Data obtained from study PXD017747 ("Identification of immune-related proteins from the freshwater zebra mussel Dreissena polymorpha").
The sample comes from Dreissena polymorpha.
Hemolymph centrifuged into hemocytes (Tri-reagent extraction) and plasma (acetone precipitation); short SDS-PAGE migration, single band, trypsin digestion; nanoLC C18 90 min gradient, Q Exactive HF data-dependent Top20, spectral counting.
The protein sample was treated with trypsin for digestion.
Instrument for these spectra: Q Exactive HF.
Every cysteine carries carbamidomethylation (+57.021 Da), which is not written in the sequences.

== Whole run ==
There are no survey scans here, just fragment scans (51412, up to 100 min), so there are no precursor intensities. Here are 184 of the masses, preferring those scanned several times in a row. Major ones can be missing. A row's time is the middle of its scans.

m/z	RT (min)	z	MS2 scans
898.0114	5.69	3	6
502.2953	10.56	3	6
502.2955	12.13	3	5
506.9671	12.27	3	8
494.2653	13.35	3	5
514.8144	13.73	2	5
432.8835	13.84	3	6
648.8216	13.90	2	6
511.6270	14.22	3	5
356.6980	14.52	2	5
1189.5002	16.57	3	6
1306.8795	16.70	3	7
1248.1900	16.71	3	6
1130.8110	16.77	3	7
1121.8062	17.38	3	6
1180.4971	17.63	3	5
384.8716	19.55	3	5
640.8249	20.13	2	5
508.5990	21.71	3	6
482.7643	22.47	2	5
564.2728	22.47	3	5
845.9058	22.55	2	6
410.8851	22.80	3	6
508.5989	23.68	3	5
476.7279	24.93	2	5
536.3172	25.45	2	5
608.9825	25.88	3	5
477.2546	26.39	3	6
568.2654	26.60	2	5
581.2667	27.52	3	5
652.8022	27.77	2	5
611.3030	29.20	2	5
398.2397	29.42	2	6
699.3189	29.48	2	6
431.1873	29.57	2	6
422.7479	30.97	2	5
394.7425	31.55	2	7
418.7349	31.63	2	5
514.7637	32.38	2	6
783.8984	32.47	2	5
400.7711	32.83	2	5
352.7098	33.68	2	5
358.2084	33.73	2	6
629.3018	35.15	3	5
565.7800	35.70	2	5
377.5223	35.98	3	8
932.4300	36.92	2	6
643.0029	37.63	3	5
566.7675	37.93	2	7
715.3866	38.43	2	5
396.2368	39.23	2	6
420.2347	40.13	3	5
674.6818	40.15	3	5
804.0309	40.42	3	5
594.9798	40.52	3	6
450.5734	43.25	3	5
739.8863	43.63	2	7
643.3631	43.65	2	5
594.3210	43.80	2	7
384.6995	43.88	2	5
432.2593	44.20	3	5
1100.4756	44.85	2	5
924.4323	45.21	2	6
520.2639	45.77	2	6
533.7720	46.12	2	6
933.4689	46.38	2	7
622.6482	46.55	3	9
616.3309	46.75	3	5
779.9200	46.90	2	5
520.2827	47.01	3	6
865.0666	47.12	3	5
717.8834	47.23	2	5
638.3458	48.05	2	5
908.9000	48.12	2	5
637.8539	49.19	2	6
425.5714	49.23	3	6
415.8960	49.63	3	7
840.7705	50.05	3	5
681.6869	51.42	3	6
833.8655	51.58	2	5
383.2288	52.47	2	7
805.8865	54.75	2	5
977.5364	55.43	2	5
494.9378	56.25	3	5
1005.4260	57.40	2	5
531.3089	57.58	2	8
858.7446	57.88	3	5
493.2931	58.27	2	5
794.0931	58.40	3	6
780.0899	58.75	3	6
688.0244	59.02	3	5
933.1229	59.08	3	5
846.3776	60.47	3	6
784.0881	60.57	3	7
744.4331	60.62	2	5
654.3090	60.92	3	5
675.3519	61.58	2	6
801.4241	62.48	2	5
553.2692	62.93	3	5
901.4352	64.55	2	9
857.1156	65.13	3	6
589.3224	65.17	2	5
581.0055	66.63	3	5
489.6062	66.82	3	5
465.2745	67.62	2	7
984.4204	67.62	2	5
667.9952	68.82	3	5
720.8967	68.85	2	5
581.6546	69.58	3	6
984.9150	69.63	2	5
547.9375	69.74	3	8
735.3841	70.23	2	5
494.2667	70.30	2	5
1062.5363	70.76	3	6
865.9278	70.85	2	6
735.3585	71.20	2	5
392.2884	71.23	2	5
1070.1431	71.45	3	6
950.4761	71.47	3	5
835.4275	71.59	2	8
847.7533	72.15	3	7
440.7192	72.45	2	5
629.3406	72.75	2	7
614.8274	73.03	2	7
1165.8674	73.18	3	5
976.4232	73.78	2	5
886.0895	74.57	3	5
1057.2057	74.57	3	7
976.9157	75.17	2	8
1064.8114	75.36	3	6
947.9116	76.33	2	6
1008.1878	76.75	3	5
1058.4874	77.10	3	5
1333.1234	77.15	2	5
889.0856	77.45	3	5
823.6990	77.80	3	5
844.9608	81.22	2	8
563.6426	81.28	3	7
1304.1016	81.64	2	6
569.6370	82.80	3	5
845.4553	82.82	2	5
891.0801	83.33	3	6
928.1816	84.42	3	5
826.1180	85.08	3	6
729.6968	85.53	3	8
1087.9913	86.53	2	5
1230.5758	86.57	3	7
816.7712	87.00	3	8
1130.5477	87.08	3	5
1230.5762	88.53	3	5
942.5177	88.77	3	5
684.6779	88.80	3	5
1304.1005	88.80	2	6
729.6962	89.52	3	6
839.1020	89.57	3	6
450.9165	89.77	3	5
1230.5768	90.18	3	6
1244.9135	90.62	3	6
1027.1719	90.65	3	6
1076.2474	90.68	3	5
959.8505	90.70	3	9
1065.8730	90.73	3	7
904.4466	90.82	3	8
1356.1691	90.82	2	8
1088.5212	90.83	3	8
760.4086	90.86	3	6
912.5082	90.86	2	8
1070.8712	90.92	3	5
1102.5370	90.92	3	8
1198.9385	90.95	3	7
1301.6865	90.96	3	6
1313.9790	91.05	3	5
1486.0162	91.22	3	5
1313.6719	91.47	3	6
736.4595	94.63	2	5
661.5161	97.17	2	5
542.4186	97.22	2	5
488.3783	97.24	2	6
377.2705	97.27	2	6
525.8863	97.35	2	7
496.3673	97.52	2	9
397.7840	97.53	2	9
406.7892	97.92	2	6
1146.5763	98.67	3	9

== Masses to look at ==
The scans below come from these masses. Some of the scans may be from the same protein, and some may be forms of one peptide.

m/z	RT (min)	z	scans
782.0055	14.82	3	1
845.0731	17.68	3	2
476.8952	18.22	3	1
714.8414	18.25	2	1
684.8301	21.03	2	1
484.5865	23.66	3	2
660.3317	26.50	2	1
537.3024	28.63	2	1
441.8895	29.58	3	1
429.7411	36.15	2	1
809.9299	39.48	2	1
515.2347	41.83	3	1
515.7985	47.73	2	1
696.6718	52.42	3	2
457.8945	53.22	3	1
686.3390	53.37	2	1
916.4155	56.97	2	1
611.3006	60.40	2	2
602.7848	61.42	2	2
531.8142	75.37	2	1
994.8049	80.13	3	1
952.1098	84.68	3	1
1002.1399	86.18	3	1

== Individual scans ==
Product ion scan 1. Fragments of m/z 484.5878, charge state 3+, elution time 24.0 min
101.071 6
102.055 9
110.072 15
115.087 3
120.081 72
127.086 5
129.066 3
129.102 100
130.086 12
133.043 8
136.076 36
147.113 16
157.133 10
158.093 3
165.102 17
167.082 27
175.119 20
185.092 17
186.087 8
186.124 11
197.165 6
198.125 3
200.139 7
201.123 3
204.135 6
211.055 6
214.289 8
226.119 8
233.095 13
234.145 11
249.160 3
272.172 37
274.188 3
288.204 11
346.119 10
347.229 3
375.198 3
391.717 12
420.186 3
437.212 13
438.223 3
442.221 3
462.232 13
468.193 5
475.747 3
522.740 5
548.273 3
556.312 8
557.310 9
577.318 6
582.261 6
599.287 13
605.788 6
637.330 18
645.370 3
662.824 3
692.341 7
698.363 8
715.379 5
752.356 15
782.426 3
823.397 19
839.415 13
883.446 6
Assignments: y1 (175.119) | y2 (288.204) | y5 (637.330) | y6 (752.356) | y7 (823.397) | y10 2+ (548.273) | y11 2+ (605.788) | y1-NH3 (158.093) | imm. E (102.055) | imm. Y (136.076)
Top hit: KIDSGKADGYELR
Match confidence: confident
From: Cytochrome c oxidase subunit 5A, mitochondrial (DPMN_114715, A0A9D4KLI5)

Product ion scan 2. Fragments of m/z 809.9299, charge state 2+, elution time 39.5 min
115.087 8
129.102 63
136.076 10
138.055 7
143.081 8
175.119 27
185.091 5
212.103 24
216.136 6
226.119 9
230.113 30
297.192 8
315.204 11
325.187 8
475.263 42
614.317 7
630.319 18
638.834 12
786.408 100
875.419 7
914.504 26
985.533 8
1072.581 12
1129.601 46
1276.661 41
Assignments: y1 (175.119) | y4 (475.263) | y7 (786.408) | y8 (914.504) | y9 (985.533) | y10 (1072.581) | y11 (1129.601) | y12 (1276.661) | y12 2+ (638.834) | b2 (143.081) | b3 (230.113) | y12-NH3 2+ (630.319) | b3-H2O (212.103) | b4-H2O (325.187) | b13-H2O 2+ (614.317) | a2 (115.087) | internal AKP (297.192)
Top hit: AASIFGSAKPVDTAQR
Match confidence: confident
From: RRM domain-containing protein (DPMN_076466, A0A9D4BQJ2)

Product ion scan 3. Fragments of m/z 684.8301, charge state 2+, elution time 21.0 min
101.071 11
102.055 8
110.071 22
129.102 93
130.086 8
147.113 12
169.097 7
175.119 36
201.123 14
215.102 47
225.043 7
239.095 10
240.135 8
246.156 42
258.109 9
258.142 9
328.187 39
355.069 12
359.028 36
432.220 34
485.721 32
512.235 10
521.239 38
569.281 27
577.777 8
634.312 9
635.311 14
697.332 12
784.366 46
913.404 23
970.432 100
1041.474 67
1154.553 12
Assignments: y1 (175.119) | y2 (246.156) | y4 (432.220) | y5 (569.281) | y6 (697.332) | y7 (784.366) | y8 (913.404) | y9 (970.432) | y9 2+ (485.721) | y10 (1041.474) | y10 2+ (521.239) | y11 (1154.553) | y11 2+ (577.777) | b2 (215.102) | b3 (328.187) | y10-H2O 2+ (512.235) | internal AGE (258.109) | imm. Q (101.071) | imm. E (102.055) | imm. H (110.071)
Top hit: VDLAGESQHGEAR
Match confidence: confident
From: RRM domain-containing protein (DPMN_076466, A0A9D4BQJ2)

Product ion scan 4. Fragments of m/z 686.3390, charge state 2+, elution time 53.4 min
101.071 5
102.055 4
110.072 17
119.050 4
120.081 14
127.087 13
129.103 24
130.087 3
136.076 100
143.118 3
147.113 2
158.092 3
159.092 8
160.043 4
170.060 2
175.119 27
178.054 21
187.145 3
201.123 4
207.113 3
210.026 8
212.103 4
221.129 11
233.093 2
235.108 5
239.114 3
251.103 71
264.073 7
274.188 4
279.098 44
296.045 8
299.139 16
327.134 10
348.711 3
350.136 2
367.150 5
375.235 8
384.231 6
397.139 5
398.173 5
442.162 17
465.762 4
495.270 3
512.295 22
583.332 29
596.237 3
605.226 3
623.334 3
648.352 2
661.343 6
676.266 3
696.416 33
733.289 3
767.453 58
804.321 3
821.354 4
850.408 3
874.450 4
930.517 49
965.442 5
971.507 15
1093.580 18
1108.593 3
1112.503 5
Assignments: y1 (175.119) | y2 (274.188) | y3 (375.235) | y4 (512.295) | y5 (583.332) | y6 (696.416) | y6 2+ (348.711) | y7 (767.453) | y7 2+ (384.231) | y8 (930.517) | y8 2+ (465.762) | y9 (1093.580) | b2 (279.098) | b3 (442.162) | b4 (605.226) | b5 (676.266) | y1-NH3 (158.092) | y4-NH3 (495.270) | a2 (251.103) | internal TV (201.123) | internal YA-CO (207.113) | internal YA (235.108) | internal HT (239.114) | internal YY-CO (299.139) | internal YY (327.134) | internal YYA (398.173) | imm. H (110.072) | imm. Y (136.076)
Top hit: DYYYALAHTVR
Match confidence: confident
From: Alpha-1,4 glucan phosphorylase (DPMN_089212, A0A9D4KVJ3)

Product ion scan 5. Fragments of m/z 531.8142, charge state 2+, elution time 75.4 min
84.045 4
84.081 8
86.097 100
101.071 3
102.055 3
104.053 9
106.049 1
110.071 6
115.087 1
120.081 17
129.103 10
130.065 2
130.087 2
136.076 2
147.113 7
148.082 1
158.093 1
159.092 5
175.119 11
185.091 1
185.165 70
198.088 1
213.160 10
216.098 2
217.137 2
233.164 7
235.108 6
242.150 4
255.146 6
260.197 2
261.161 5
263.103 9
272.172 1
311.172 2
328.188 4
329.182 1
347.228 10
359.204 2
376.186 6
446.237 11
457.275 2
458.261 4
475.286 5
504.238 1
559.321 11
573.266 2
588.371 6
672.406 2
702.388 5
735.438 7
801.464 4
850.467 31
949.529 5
Assignments: y1 (147.113) | y2 (260.197) | y3 (347.228) | y4 (475.286) | y5 (588.371) | y6 (735.438) | y7 (850.467) | y8 (949.529) | b2 (213.160) | b3 (328.188) | y1-H2O (129.103) | y1-NH3 (130.087) | y4-H2O (457.275) | y4-NH3 (458.261) | a2 (185.165) | internal QS-H2O (198.088) | internal QS (216.098) | internal FL-CO (233.164) | internal DF-CO (235.108) | internal LQ (242.150) | internal FL (261.161) | internal DF (263.103) | internal LQS-H2O (311.172) | internal LQS (329.182) | internal DFL (376.186) | imm. Q-NH3 (84.045) | imm. K-NH3 (84.081) | imm. L/I (86.097) | imm. Q (101.071) | imm. F (120.081)
Top hit: LVDFLQSLK
Match confidence: confident
From: AB hydrolase-1 domain-containing protein (DPMN_151802, A0A9D4FJ73)
Likely also present: LKGDMLEMILSSPR (3+, m/z 530.62): y1 (175.119) | y2 (272.172) | y3 (359.204) | y4 (446.237) | y5 (559.321) | y6 (672.406)

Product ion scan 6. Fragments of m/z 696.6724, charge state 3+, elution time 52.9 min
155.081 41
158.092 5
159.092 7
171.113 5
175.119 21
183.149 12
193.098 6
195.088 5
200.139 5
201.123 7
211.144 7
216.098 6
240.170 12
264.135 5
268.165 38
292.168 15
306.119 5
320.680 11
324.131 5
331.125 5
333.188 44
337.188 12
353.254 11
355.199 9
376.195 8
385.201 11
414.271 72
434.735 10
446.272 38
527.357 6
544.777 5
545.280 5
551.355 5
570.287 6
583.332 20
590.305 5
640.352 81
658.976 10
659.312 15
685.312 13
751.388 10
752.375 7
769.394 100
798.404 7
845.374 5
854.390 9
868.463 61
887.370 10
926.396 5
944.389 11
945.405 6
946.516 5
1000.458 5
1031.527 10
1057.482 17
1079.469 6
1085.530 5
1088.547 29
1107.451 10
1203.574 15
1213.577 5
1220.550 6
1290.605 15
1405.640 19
Assignments: y1 (175.119) | y4 2+ (264.135) | y5 (640.352) | y5 2+ (320.680) | y6 (769.394) | y6 2+ (385.201) | y1-NH3 (158.092) | y6-H2O (751.388) | y6-NH3 (752.375) | y6-H2O 2+ (376.195)
Top hit: LVHDSYSVCQ(deam)KEINHTR at M+1
Match confidence: unlikely
Other contenders: LVHDSYSVCQKEINHTR at M+2, unlikely
The 1 Da shift has two readings: isotope or deamidation.
From: Fibrinogen C-terminal domain-containing protein (DPMN_157166, A0A9D4EEY0), if the peptide is right

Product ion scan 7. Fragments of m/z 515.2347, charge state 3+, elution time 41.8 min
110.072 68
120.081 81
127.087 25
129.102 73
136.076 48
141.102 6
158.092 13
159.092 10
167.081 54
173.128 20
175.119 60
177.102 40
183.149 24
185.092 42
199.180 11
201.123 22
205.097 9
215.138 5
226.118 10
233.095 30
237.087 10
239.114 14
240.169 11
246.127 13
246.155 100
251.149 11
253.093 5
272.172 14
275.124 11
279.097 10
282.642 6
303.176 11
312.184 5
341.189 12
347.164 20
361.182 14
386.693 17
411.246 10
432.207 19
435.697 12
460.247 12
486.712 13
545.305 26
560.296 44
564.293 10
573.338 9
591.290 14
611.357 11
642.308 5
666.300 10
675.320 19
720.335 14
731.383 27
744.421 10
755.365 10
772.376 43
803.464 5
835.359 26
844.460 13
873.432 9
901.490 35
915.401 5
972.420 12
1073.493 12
Assignments: y1 (175.119) | y2 (246.155) | y3 (361.182) | y4 (460.247) | y5 (591.290) | y6 (720.335) | y7 (835.359) | y8 (972.420) | y8 2+ (486.712) | y11 2+ (642.308) | y1-NH3 (158.092) | a2 (233.095) | imm. H (110.072)
Top hit: EMPLTHDEMVDAR
Match confidence: confident
From: NADH dehydrogenase [ubiquinone] 1 beta subcomplex subunit 7 (DPMN_082328, A0A9D3Y9U3)

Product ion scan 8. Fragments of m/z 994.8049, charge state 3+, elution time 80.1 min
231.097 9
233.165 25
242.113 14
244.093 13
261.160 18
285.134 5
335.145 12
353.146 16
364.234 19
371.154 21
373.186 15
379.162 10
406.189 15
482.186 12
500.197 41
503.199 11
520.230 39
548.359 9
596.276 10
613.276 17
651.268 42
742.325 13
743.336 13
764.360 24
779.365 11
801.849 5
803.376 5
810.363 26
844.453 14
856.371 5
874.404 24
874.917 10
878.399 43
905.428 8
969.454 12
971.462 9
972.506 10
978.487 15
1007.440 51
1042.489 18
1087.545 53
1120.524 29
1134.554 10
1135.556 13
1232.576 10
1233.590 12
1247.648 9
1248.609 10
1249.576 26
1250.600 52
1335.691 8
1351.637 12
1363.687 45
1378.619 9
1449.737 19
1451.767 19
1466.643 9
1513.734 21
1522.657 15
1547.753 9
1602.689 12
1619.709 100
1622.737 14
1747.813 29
Assignments: y2 (335.145) | y3 (406.189) | y4 (520.230) | y5 (651.268) | y6 (764.360) | y7 (878.399) | y8 (1007.440) | y9 (1120.524) | y10 (1249.576) | y11 (1378.619) | y13 (1522.657) | y14 (1619.709) | y14 2+ (810.363) | b7 (844.453) | b9 (972.506) | b10 (1087.545) | b11 (1250.600) | b12 (1363.687) | y4-NH3 (503.199) | y14-NH3 (1602.689) | y14-NH3 2+ (801.849) | b11-H2O (1232.576) | b11-NH3 (1233.590) | a12 (1335.691) | internal TE (231.097) | internal PGS (242.113) | internal EN (244.093) | internal PGSE (371.154) | internal PGSEE (500.197)
Top hit: KLLTEMQGADYIPGSEEIENLMNACR
Match confidence: confident
From: Cytochrome c oxidase subunit 5A, mitochondrial (DPMN_114715, A0A9D4KLI5)

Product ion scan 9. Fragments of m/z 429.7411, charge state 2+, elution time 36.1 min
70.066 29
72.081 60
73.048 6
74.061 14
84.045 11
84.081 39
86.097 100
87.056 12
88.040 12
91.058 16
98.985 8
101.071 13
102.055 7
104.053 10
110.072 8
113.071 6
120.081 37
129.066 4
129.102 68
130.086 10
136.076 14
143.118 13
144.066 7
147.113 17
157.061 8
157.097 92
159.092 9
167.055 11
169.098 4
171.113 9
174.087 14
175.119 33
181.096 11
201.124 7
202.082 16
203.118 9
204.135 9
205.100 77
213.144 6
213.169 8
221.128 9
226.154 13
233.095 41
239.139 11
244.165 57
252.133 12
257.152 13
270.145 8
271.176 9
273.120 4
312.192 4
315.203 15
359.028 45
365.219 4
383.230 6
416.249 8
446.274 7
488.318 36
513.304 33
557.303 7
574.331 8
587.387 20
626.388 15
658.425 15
Assignments: y1 (147.113) | y2 (244.165) | y3 (315.203) | y4 (416.249) | y5 (513.304) | y5 2+ (257.152) | y6 (626.388) | b2 (233.095) | y1-H2O (129.102) | y1-NH3 (130.086) | y2-H2O (226.154) | a1 (74.061) | a2 (205.100) | internal PTA-H2O (252.133) | internal PTA (270.145) | internal LPT (312.192) | internal LPTA (383.230) | imm. P (70.066) | imm. K-NH3 (84.081) | imm. L/I (86.097) | imm. M (104.053)
Top hit: TMLPTAPK
Match confidence: confident
From: RRM domain-containing protein (DPMN_076466, A0A9D4BQJ2)
Likely also present: NSAVSIIR (2+, m/z 430.25): y1 (175.119) | b2 (202.082) | b3 (273.120) | y4 (488.318) | y5 (587.387) | y6 (658.425)

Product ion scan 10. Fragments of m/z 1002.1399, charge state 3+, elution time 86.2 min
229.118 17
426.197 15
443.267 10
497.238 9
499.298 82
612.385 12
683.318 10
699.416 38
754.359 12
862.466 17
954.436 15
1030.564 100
Assignments: y4 (499.298) | y5 (612.385) | y6 (699.416) | y9 (1030.564) | b5 (497.238) | b6 (683.318) | b7 (754.359) | b9 (954.436) | internal LD (229.118) | internal PVND (426.197)
Top hit: APVNDWAAEMESLDIDTDPAYSLPINR at M+1
Match confidence: probable
From: RRM domain-containing protein (DPMN_076466, A0A9D4BQJ2)

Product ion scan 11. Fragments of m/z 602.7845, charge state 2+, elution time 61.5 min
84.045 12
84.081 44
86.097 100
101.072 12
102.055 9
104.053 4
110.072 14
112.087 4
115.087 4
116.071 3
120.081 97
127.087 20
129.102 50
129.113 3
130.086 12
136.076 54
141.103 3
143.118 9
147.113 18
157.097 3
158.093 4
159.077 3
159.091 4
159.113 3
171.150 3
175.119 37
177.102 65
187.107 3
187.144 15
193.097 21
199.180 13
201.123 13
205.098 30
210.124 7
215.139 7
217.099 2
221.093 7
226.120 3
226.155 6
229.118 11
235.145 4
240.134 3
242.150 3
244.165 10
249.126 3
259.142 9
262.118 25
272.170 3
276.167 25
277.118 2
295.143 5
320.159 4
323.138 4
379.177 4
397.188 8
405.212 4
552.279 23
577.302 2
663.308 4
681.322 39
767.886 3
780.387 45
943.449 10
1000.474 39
Assignments: y1 (175.119) | y2 (276.167) | y3 (405.212) | y4 (552.279) | y5 (681.322) | y6 (780.387) | y7 (943.449) | y8 (1000.474) | b2 (205.098) | b3 (262.118) | y1-NH3 (158.093) | y2-NH3 (259.142) | y5-H2O (663.308) | a2 (177.102) | internal GY-CO (193.097) | internal VE-CO (201.123) | internal GY (221.093) | internal VE (229.118) | internal EF-CO (249.126) | internal EF (277.118) | internal GYV (320.159) | imm. E-H2O (84.045) | imm. E (102.055) | imm. R-NH3 (112.087) | imm. F (120.081) | imm. R (129.113) | imm. Y (136.076)
Top hit: GFGYVEFETR
Match confidence: confident
From: RRM domain-containing protein (DPMN_076466, A0A9D4BQJ2)

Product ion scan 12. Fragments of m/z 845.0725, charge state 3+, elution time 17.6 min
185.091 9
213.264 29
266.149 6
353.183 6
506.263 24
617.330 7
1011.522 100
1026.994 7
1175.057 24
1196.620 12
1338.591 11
Assignments: y5 (617.330) | y9 (1011.522) | y9 2+ (506.263) | y11 (1196.620) | y20 2+ (1026.994) | y23 2+ (1175.057) | b2 (185.091) | b4 (353.183) | internal PPA (266.149)
Top hit: SPPAQSGNSETGSHGKPPAEVTNQR
Match confidence: probable
From: RRM domain-containing protein (DPMN_076466, A0A9D4BQJ2)

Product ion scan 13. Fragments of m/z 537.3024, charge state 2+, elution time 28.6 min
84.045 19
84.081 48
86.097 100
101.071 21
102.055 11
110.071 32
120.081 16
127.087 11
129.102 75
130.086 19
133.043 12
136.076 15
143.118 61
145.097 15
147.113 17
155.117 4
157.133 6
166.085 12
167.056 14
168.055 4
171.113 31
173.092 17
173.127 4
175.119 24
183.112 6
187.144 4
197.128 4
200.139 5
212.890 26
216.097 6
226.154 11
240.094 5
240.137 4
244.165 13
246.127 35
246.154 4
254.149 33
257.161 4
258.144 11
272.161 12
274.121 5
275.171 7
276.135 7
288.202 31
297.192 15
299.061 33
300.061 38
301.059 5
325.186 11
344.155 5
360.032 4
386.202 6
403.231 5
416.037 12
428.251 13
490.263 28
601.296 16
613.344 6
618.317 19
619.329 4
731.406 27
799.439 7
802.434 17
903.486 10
Assignments: y1 (147.113) | y2 (275.171) | y3 (403.231) | y4 (490.263) | y5 (618.317) | y6 (731.406) | y8 (903.486) | b2 (171.113) | b3 (272.161) | b8 (799.439) | y1-H2O (129.102) | y1-NH3 (130.086) | y2-H2O (257.161) | y2-NH3 (258.144) | y3-NH3 (386.202) | y5-NH3 (601.296) | b3-H2O (254.149) | b4-H2O (325.186) | a2 (143.118) | a3 (244.165) | internal TA-CO (145.097) | internal TA (173.092) | internal QS (216.097) | internal QSQ (344.155) | imm. Q-NH3 (84.045) | imm. K-NH3 (84.081) | imm. L/I (86.097) | imm. Q (101.071)
Top hit: GLTALQSQQK
Match confidence: confident
From: Golgi integral membrane protein 4 (DPMN_162102, A0A9D4EPZ3)

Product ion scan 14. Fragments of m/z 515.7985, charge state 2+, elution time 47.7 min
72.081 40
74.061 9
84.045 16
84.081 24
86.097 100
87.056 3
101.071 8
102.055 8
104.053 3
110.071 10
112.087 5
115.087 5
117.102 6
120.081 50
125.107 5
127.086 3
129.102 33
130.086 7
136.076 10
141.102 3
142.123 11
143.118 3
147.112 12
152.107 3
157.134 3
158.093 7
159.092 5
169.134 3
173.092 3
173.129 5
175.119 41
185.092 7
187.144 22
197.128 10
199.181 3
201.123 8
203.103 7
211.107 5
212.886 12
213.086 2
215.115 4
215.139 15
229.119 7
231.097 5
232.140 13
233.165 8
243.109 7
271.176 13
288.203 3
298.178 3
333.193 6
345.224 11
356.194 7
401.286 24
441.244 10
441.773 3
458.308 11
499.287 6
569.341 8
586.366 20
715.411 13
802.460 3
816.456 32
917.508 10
Assignments: y1 (175.119) | y2 (232.140) | y3 (345.224) | y4 (458.308) | y5 (586.366) | y6 (715.411) | y7 (816.456) | y8 (917.508) | b2 (215.139) | y1-NH3 (158.093) | y2-NH3 (215.115) | y5-NH3 (569.341) | b2-H2O (197.128) | b3-H2O (298.178) | a2 (187.144) | internal TT-H2O (185.092) | internal TT (203.103) | internal TE-H2O (213.086) | internal TE (231.097) | imm. T (74.061) | imm. E-H2O (84.045) | imm. L/I (86.097) | imm. Q (101.071) | imm. E (102.055) | imm. R-NH3 (112.087)
Top hit: LTTEQLIGR
Match confidence: confident
From: BPL/LPL catalytic domain-containing protein (DPMN_054814, A0A9D4CPL0)

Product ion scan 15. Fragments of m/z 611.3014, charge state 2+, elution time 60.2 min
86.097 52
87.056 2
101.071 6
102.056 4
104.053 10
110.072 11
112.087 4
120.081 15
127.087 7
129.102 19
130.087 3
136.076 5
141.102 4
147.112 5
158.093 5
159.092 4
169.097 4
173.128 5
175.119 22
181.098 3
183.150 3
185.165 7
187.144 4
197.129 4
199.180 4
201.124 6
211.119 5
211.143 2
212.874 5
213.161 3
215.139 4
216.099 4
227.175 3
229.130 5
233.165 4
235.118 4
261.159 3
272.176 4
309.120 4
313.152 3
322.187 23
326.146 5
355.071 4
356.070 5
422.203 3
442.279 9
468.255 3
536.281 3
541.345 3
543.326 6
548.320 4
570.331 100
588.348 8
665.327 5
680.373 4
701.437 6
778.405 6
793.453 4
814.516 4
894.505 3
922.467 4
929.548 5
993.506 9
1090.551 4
Assignments: y1 (175.119) | y2 (322.187) | y4 (536.281) | y5 (665.327) | y6 (778.405) | y8 (993.506) | y9 (1090.551) | y1-NH3 (158.093) | internal PSQ (313.152) | imm. L/I (86.097) | imm. Q (101.071) | imm. E (102.056) | imm. M (104.053) | imm. R-NH3 (112.087) | imm. F (120.081)
Top hit: MPSQLEVDFR
Match confidence: confident
From: NADH dehydrogenase [ubiquinone] 1 beta subcomplex subunit 7 (DPMN_082328, A0A9D3Y9U3)

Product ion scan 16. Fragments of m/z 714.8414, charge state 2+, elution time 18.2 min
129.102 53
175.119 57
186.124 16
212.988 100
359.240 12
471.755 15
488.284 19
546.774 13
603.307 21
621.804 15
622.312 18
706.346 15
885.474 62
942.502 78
Assignments: y1 (175.119) | y3 (359.240) | y4 (488.284) | y5 (603.307) | y8 (885.474) | y9 (942.502) | y9 2+ (471.755) | y12 2+ (621.804) | internal GK (186.124)
Top hit: ADDGQGPGKDEALR
Match confidence: confident
From: Golgi integral membrane protein 4 (DPMN_162102, A0A9D4EPZ3)

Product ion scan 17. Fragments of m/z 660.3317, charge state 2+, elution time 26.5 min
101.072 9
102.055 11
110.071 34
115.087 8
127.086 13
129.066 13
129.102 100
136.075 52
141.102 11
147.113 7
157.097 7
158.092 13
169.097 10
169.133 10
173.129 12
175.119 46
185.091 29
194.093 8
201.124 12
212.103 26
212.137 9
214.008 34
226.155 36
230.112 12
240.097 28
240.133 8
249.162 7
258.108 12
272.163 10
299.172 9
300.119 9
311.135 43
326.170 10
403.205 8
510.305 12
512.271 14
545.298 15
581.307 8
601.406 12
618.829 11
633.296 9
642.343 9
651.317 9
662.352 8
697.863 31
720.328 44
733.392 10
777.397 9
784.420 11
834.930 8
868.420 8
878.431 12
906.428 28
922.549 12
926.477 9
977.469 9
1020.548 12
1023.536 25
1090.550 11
Assignments: y3 (403.205) | y5 (633.296) | y6 (720.328) | y8 (906.428) | y9 (977.469) | y10 (1090.550) | b2 (230.112) | b2-H2O (212.103) | b3-NH3 (326.170) | a1 (101.072) | imm. E (102.055)
Top hit: QTLASVSTENRN
Match confidence: confident
From: Uncharacterized protein (DPMN_149074, A0A9D4FAR2)

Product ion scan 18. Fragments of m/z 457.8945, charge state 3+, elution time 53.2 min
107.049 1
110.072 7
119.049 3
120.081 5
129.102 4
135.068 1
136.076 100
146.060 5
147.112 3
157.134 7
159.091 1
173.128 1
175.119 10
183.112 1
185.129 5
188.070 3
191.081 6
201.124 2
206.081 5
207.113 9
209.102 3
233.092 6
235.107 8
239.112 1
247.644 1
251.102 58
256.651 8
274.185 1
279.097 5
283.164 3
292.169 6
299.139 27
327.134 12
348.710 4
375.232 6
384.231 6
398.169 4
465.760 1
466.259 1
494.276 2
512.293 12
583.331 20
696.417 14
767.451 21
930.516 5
Same neutral mass as scan 4, in a different charge state and at about the same time. The peaks in common include scan 4's y4, y5, y6, y6 2+, y7, y7 2+, y8 and y8 2+.
Assignments: y1 (175.119) | y2 (274.185) | y3 (375.232) | y4 (512.293) | y4 2+ (256.651) | y5 (583.331) | y5 2+ (292.169) | y6 (696.417) | y6 2+ (348.710) | y7 (767.451) | y7 2+ (384.231) | y8 (930.516) | y8 2+ (465.760) | b2 (279.097) | y4-H2O 2+ (247.644) | y5-H2O 2+ (283.164) | a2 (251.102) | internal AL-CO (157.134) | internal TV-CO (173.128) | internal TV-H2O (183.112) | internal AL (185.129) | internal TV (201.124) | internal YA-CO (207.113) | internal AH (209.102) | internal YA (235.107) | internal HT (239.112) | internal YY-CO (299.139) | internal YY (327.134) | internal YYA (398.169) | imm. H (110.072) | imm. Y (136.076) | y8 2+ isotope (466.259)
Top hit: DYYYALAHTVR
Match confidence: confident
From: Alpha-1,4 glucan phosphorylase (DPMN_089212, A0A9D4KVJ3)

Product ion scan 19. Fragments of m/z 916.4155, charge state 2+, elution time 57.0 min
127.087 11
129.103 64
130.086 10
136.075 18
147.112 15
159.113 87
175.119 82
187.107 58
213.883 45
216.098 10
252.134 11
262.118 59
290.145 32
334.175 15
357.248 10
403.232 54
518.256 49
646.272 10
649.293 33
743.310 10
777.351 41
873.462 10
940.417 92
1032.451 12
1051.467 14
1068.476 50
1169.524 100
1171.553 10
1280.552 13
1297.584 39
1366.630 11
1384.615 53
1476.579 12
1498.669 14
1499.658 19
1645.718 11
Assignments: none made
Top hit: no confident match

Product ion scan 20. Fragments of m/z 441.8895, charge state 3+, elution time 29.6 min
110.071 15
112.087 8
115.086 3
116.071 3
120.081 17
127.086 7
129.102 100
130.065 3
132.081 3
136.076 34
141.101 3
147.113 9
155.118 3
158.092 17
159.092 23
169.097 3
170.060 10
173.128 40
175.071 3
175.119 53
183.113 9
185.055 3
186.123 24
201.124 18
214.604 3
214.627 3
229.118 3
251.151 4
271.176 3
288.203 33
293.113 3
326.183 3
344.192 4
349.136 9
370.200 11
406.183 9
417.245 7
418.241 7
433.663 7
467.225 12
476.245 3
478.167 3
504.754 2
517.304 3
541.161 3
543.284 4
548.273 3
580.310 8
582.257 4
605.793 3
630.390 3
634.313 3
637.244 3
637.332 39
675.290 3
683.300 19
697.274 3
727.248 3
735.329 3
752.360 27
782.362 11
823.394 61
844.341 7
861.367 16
Compared with scan 1, the neutral mass is about 128.09 Da lighter. The peaks in common include scan 1's y1, y2, y5, y6, y7, y10 2+ and y11 2+.
Assignments: y1 (175.119) | y2 (288.203) | y3 (417.245) | y4 (580.310) | y5 (637.332) | y6 (752.360) | y7 (823.394) | y8 2+ (476.245) | y9 2+ (504.754) | y10 2+ (548.273) | y11 2+ (605.793) | b2 (229.118) | y1-NH3 (158.092) | y2-NH3 (271.176) | y6-NH3 (735.329) | a2 (201.124) | internal GK (186.123) | internal YE (293.113) | internal SGKA (344.192) | imm. R-NH3 (112.087) | imm. Y (136.076)
Top hit: IDSGKADGYELR
Match confidence: confident
From: Cytochrome c oxidase subunit 5A, mitochondrial (DPMN_114715, A0A9D4KLI5)

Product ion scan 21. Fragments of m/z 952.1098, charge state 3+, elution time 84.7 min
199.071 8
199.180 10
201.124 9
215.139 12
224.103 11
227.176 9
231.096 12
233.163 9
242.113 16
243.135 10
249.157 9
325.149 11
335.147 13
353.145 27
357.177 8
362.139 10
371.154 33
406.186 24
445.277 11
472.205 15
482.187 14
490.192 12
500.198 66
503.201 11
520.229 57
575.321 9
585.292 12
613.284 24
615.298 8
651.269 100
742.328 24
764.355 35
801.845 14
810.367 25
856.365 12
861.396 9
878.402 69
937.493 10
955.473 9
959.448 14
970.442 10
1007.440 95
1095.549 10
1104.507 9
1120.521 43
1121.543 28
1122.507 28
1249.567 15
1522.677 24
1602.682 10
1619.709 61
Compared with scan 8, this peptide measures about 128.09 Da lighter. The peaks in common include scan 8's y6, y7, y8, y9, y10, y13, y14 and y14 2+. Moved by the same mass: scan 8's b10 to 959.448 (b9 here), b11 to 1122.507 (b10 here).
Assignments: y2 (335.147) | y3 (406.186) | y4 (520.229) | y5 (651.269) | y6 (764.355) | y7 (878.402) | y8 (1007.440) | y9 (1120.521) | y10 (1249.567) | y13 (1522.677) | y14 (1619.709) | y14 2+ (810.367) | b2 (227.176) | b9 (959.448) | b10 (1122.507) | y4-NH3 (503.201) | y14-NH3 (1602.682) | y14-NH3 2+ (801.845) | b10-H2O (1104.507) | a2 (199.180) | internal LT (215.139) | internal PGS-H2O (224.103) | internal TE (231.096) | internal PGS (242.113) | internal EI (243.135) | internal IEN (357.177) | internal TEM (362.139) | internal PGSE (371.154) | internal PGSEE (500.198) | internal PGSEEI (613.284)
Top hit: LLTEMQGADYIPGSEEIENLMNACR
Match confidence: confident
From: Cytochrome c oxidase subunit 5A, mitochondrial (DPMN_114715, A0A9D4KLI5)

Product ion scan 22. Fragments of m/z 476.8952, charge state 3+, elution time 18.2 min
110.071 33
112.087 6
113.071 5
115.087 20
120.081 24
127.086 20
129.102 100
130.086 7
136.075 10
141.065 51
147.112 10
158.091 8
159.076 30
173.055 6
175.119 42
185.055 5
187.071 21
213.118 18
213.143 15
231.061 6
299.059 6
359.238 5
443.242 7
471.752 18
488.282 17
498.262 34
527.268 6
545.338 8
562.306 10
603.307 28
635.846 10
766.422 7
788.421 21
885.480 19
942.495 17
Same neutral mass as scan 16, in a different charge state and at about the same time. Shared peaks include scan 16's y1, y3, y4, y5, y8, y9 and y9 2+.
Assignments: y1 (175.119) | y3 (359.238) | y4 (488.282) | y5 (603.307) | y7 (788.421) | y8 (885.480) | y8 2+ (443.242) | y9 (942.495) | y9 2+ (471.752) | b2 (187.071) | y1-NH3 (158.091) | y10-NH3 2+ (527.268) | a2 (159.076) | imm. R-NH3 (112.087)
Top hit: ADDGQGPGKDEALR
Match confidence: confident
From: Golgi integral membrane protein 4 (DPMN_162102, A0A9D4EPZ3)

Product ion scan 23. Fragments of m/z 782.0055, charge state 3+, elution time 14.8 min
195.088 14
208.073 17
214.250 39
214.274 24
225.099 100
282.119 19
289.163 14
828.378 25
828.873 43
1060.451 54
Assignments: y2 (289.163) | y14 2+ (828.378) | y18 2+ (1060.451) | b2 (225.099) | b3 (282.119) | internal HG (195.088) | y14 2+ isotope (828.873)
Top hit: SHGYEDTRPGDMHGEEKENR
Match confidence: possible
From: RRM domain-containing protein (DPMN_076466, A0A9D4BQJ2), if the peptide is right

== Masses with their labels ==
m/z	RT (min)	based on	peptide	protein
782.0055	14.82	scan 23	SHGYEDTRPGDMHGEEKENR (uncertain)	RRM domain-containing protein (A0A9D4BQJ2), if the peptide is right
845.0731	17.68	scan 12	SPPAQSGNSETGSHGKPPAEVTNQR	RRM domain-containing protein (A0A9D4BQJ2)
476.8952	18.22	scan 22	ADDGQGPGKDEALR	Golgi integral membrane protein 4 (A0A9D4EPZ3)
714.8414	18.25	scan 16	ADDGQGPGKDEALR	Golgi integral membrane protein 4 (A0A9D4EPZ3)
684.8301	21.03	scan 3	VDLAGESQHGEAR	RRM domain-containing protein (A0A9D4BQJ2)
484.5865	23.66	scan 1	KIDSGKADGYELR	Cytochrome c oxidase subunit 5A, mitochondrial (A0A9D4KLI5)
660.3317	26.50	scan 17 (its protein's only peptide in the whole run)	QTLASVSTENRN	Uncharacterized protein (A0A9D4FAR2) (rests on one peptide)
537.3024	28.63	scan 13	GLTALQSQQK	Golgi integral membrane protein 4 (A0A9D4EPZ3)
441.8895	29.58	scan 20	IDSGKADGYELR	Cytochrome c oxidase subunit 5A, mitochondrial (A0A9D4KLI5)
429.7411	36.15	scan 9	TMLPTAPK	RRM domain-containing protein (A0A9D4BQJ2)
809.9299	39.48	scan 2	AASIFGSAKPVDTAQR	RRM domain-containing protein (A0A9D4BQJ2)
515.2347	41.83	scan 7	EMPLTHDEMVDAR	NADH dehydrogenase [ubiquinone] 1 beta subcomplex subunit 7 (A0A9D3Y9U3)
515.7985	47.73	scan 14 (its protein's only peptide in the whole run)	LTTEQLIGR	BPL/LPL catalytic domain-containing protein (A0A9D4CPL0) (rests on one peptide)
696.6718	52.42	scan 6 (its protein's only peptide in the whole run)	LVHDSYSVCQ(deam)KEINHTR at M+1 (only a guess)	Fibrinogen C-terminal domain-containing protein (A0A9D4EEY0), if the peptide is right (rests on one peptide)
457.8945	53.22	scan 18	DYYYALAHTVR	Alpha-1,4 glucan phosphorylase (A0A9D4KVJ3)
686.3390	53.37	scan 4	DYYYALAHTVR	Alpha-1,4 glucan phosphorylase (A0A9D4KVJ3)
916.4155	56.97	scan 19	unknown	-
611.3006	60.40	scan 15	MPSQLEVDFR	NADH dehydrogenase [ubiquinone] 1 beta subcomplex subunit 7 (A0A9D3Y9U3)
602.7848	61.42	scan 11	GFGYVEFETR	RRM domain-containing protein (A0A9D4BQJ2)
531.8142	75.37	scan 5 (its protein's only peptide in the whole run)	LVDFLQSLK	AB hydrolase-1 domain-containing protein (A0A9D4FJ73) (rests on one peptide)
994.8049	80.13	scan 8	KLLTEMQGADYIPGSEEIENLMNACR	Cytochrome c oxidase subunit 5A, mitochondrial (A0A9D4KLI5)
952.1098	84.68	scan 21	LLTEMQGADYIPGSEEIENLMNACR	Cytochrome c oxidase subunit 5A, mitochondrial (A0A9D4KLI5)
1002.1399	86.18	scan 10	APVNDWAAEMESLDIDTDPAYSLPINR at M+1	RRM domain-containing protein (A0A9D4BQJ2)

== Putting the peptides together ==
- Scans 1, 8, 20 and 21: 4 peptides of Cytochrome c oxidase subunit 5A, mitochondrial (DPMN_114715, A0A9D4KLI5). These scans cover residues 50-88 of its 162 residues.
- Scans 2, 3, 9, 10, 11 and 12: 6 peptides of RRM domain-containing protein (DPMN_076466, A0A9D4BQJ2). These scans cover residues 40-74, 130-139, 160-172, 419-434 and 595-619 of its 729 residues. Scan 23 may belong here too.
- Scans 7 and 15: 2 peptides of NADH dehydrogenase [ubiquinone] 1 beta subcomplex subunit 7 (DPMN_082328, A0A9D3Y9U3). These scans cover residues 19-28 and 47-59 of its 143 residues.
- Scans 13, 16 and 22: 2 peptides of Golgi integral membrane protein 4 (DPMN_162102, A0A9D4EPZ3). These scans cover residues 80-89 and 424-437 of its 531 residues.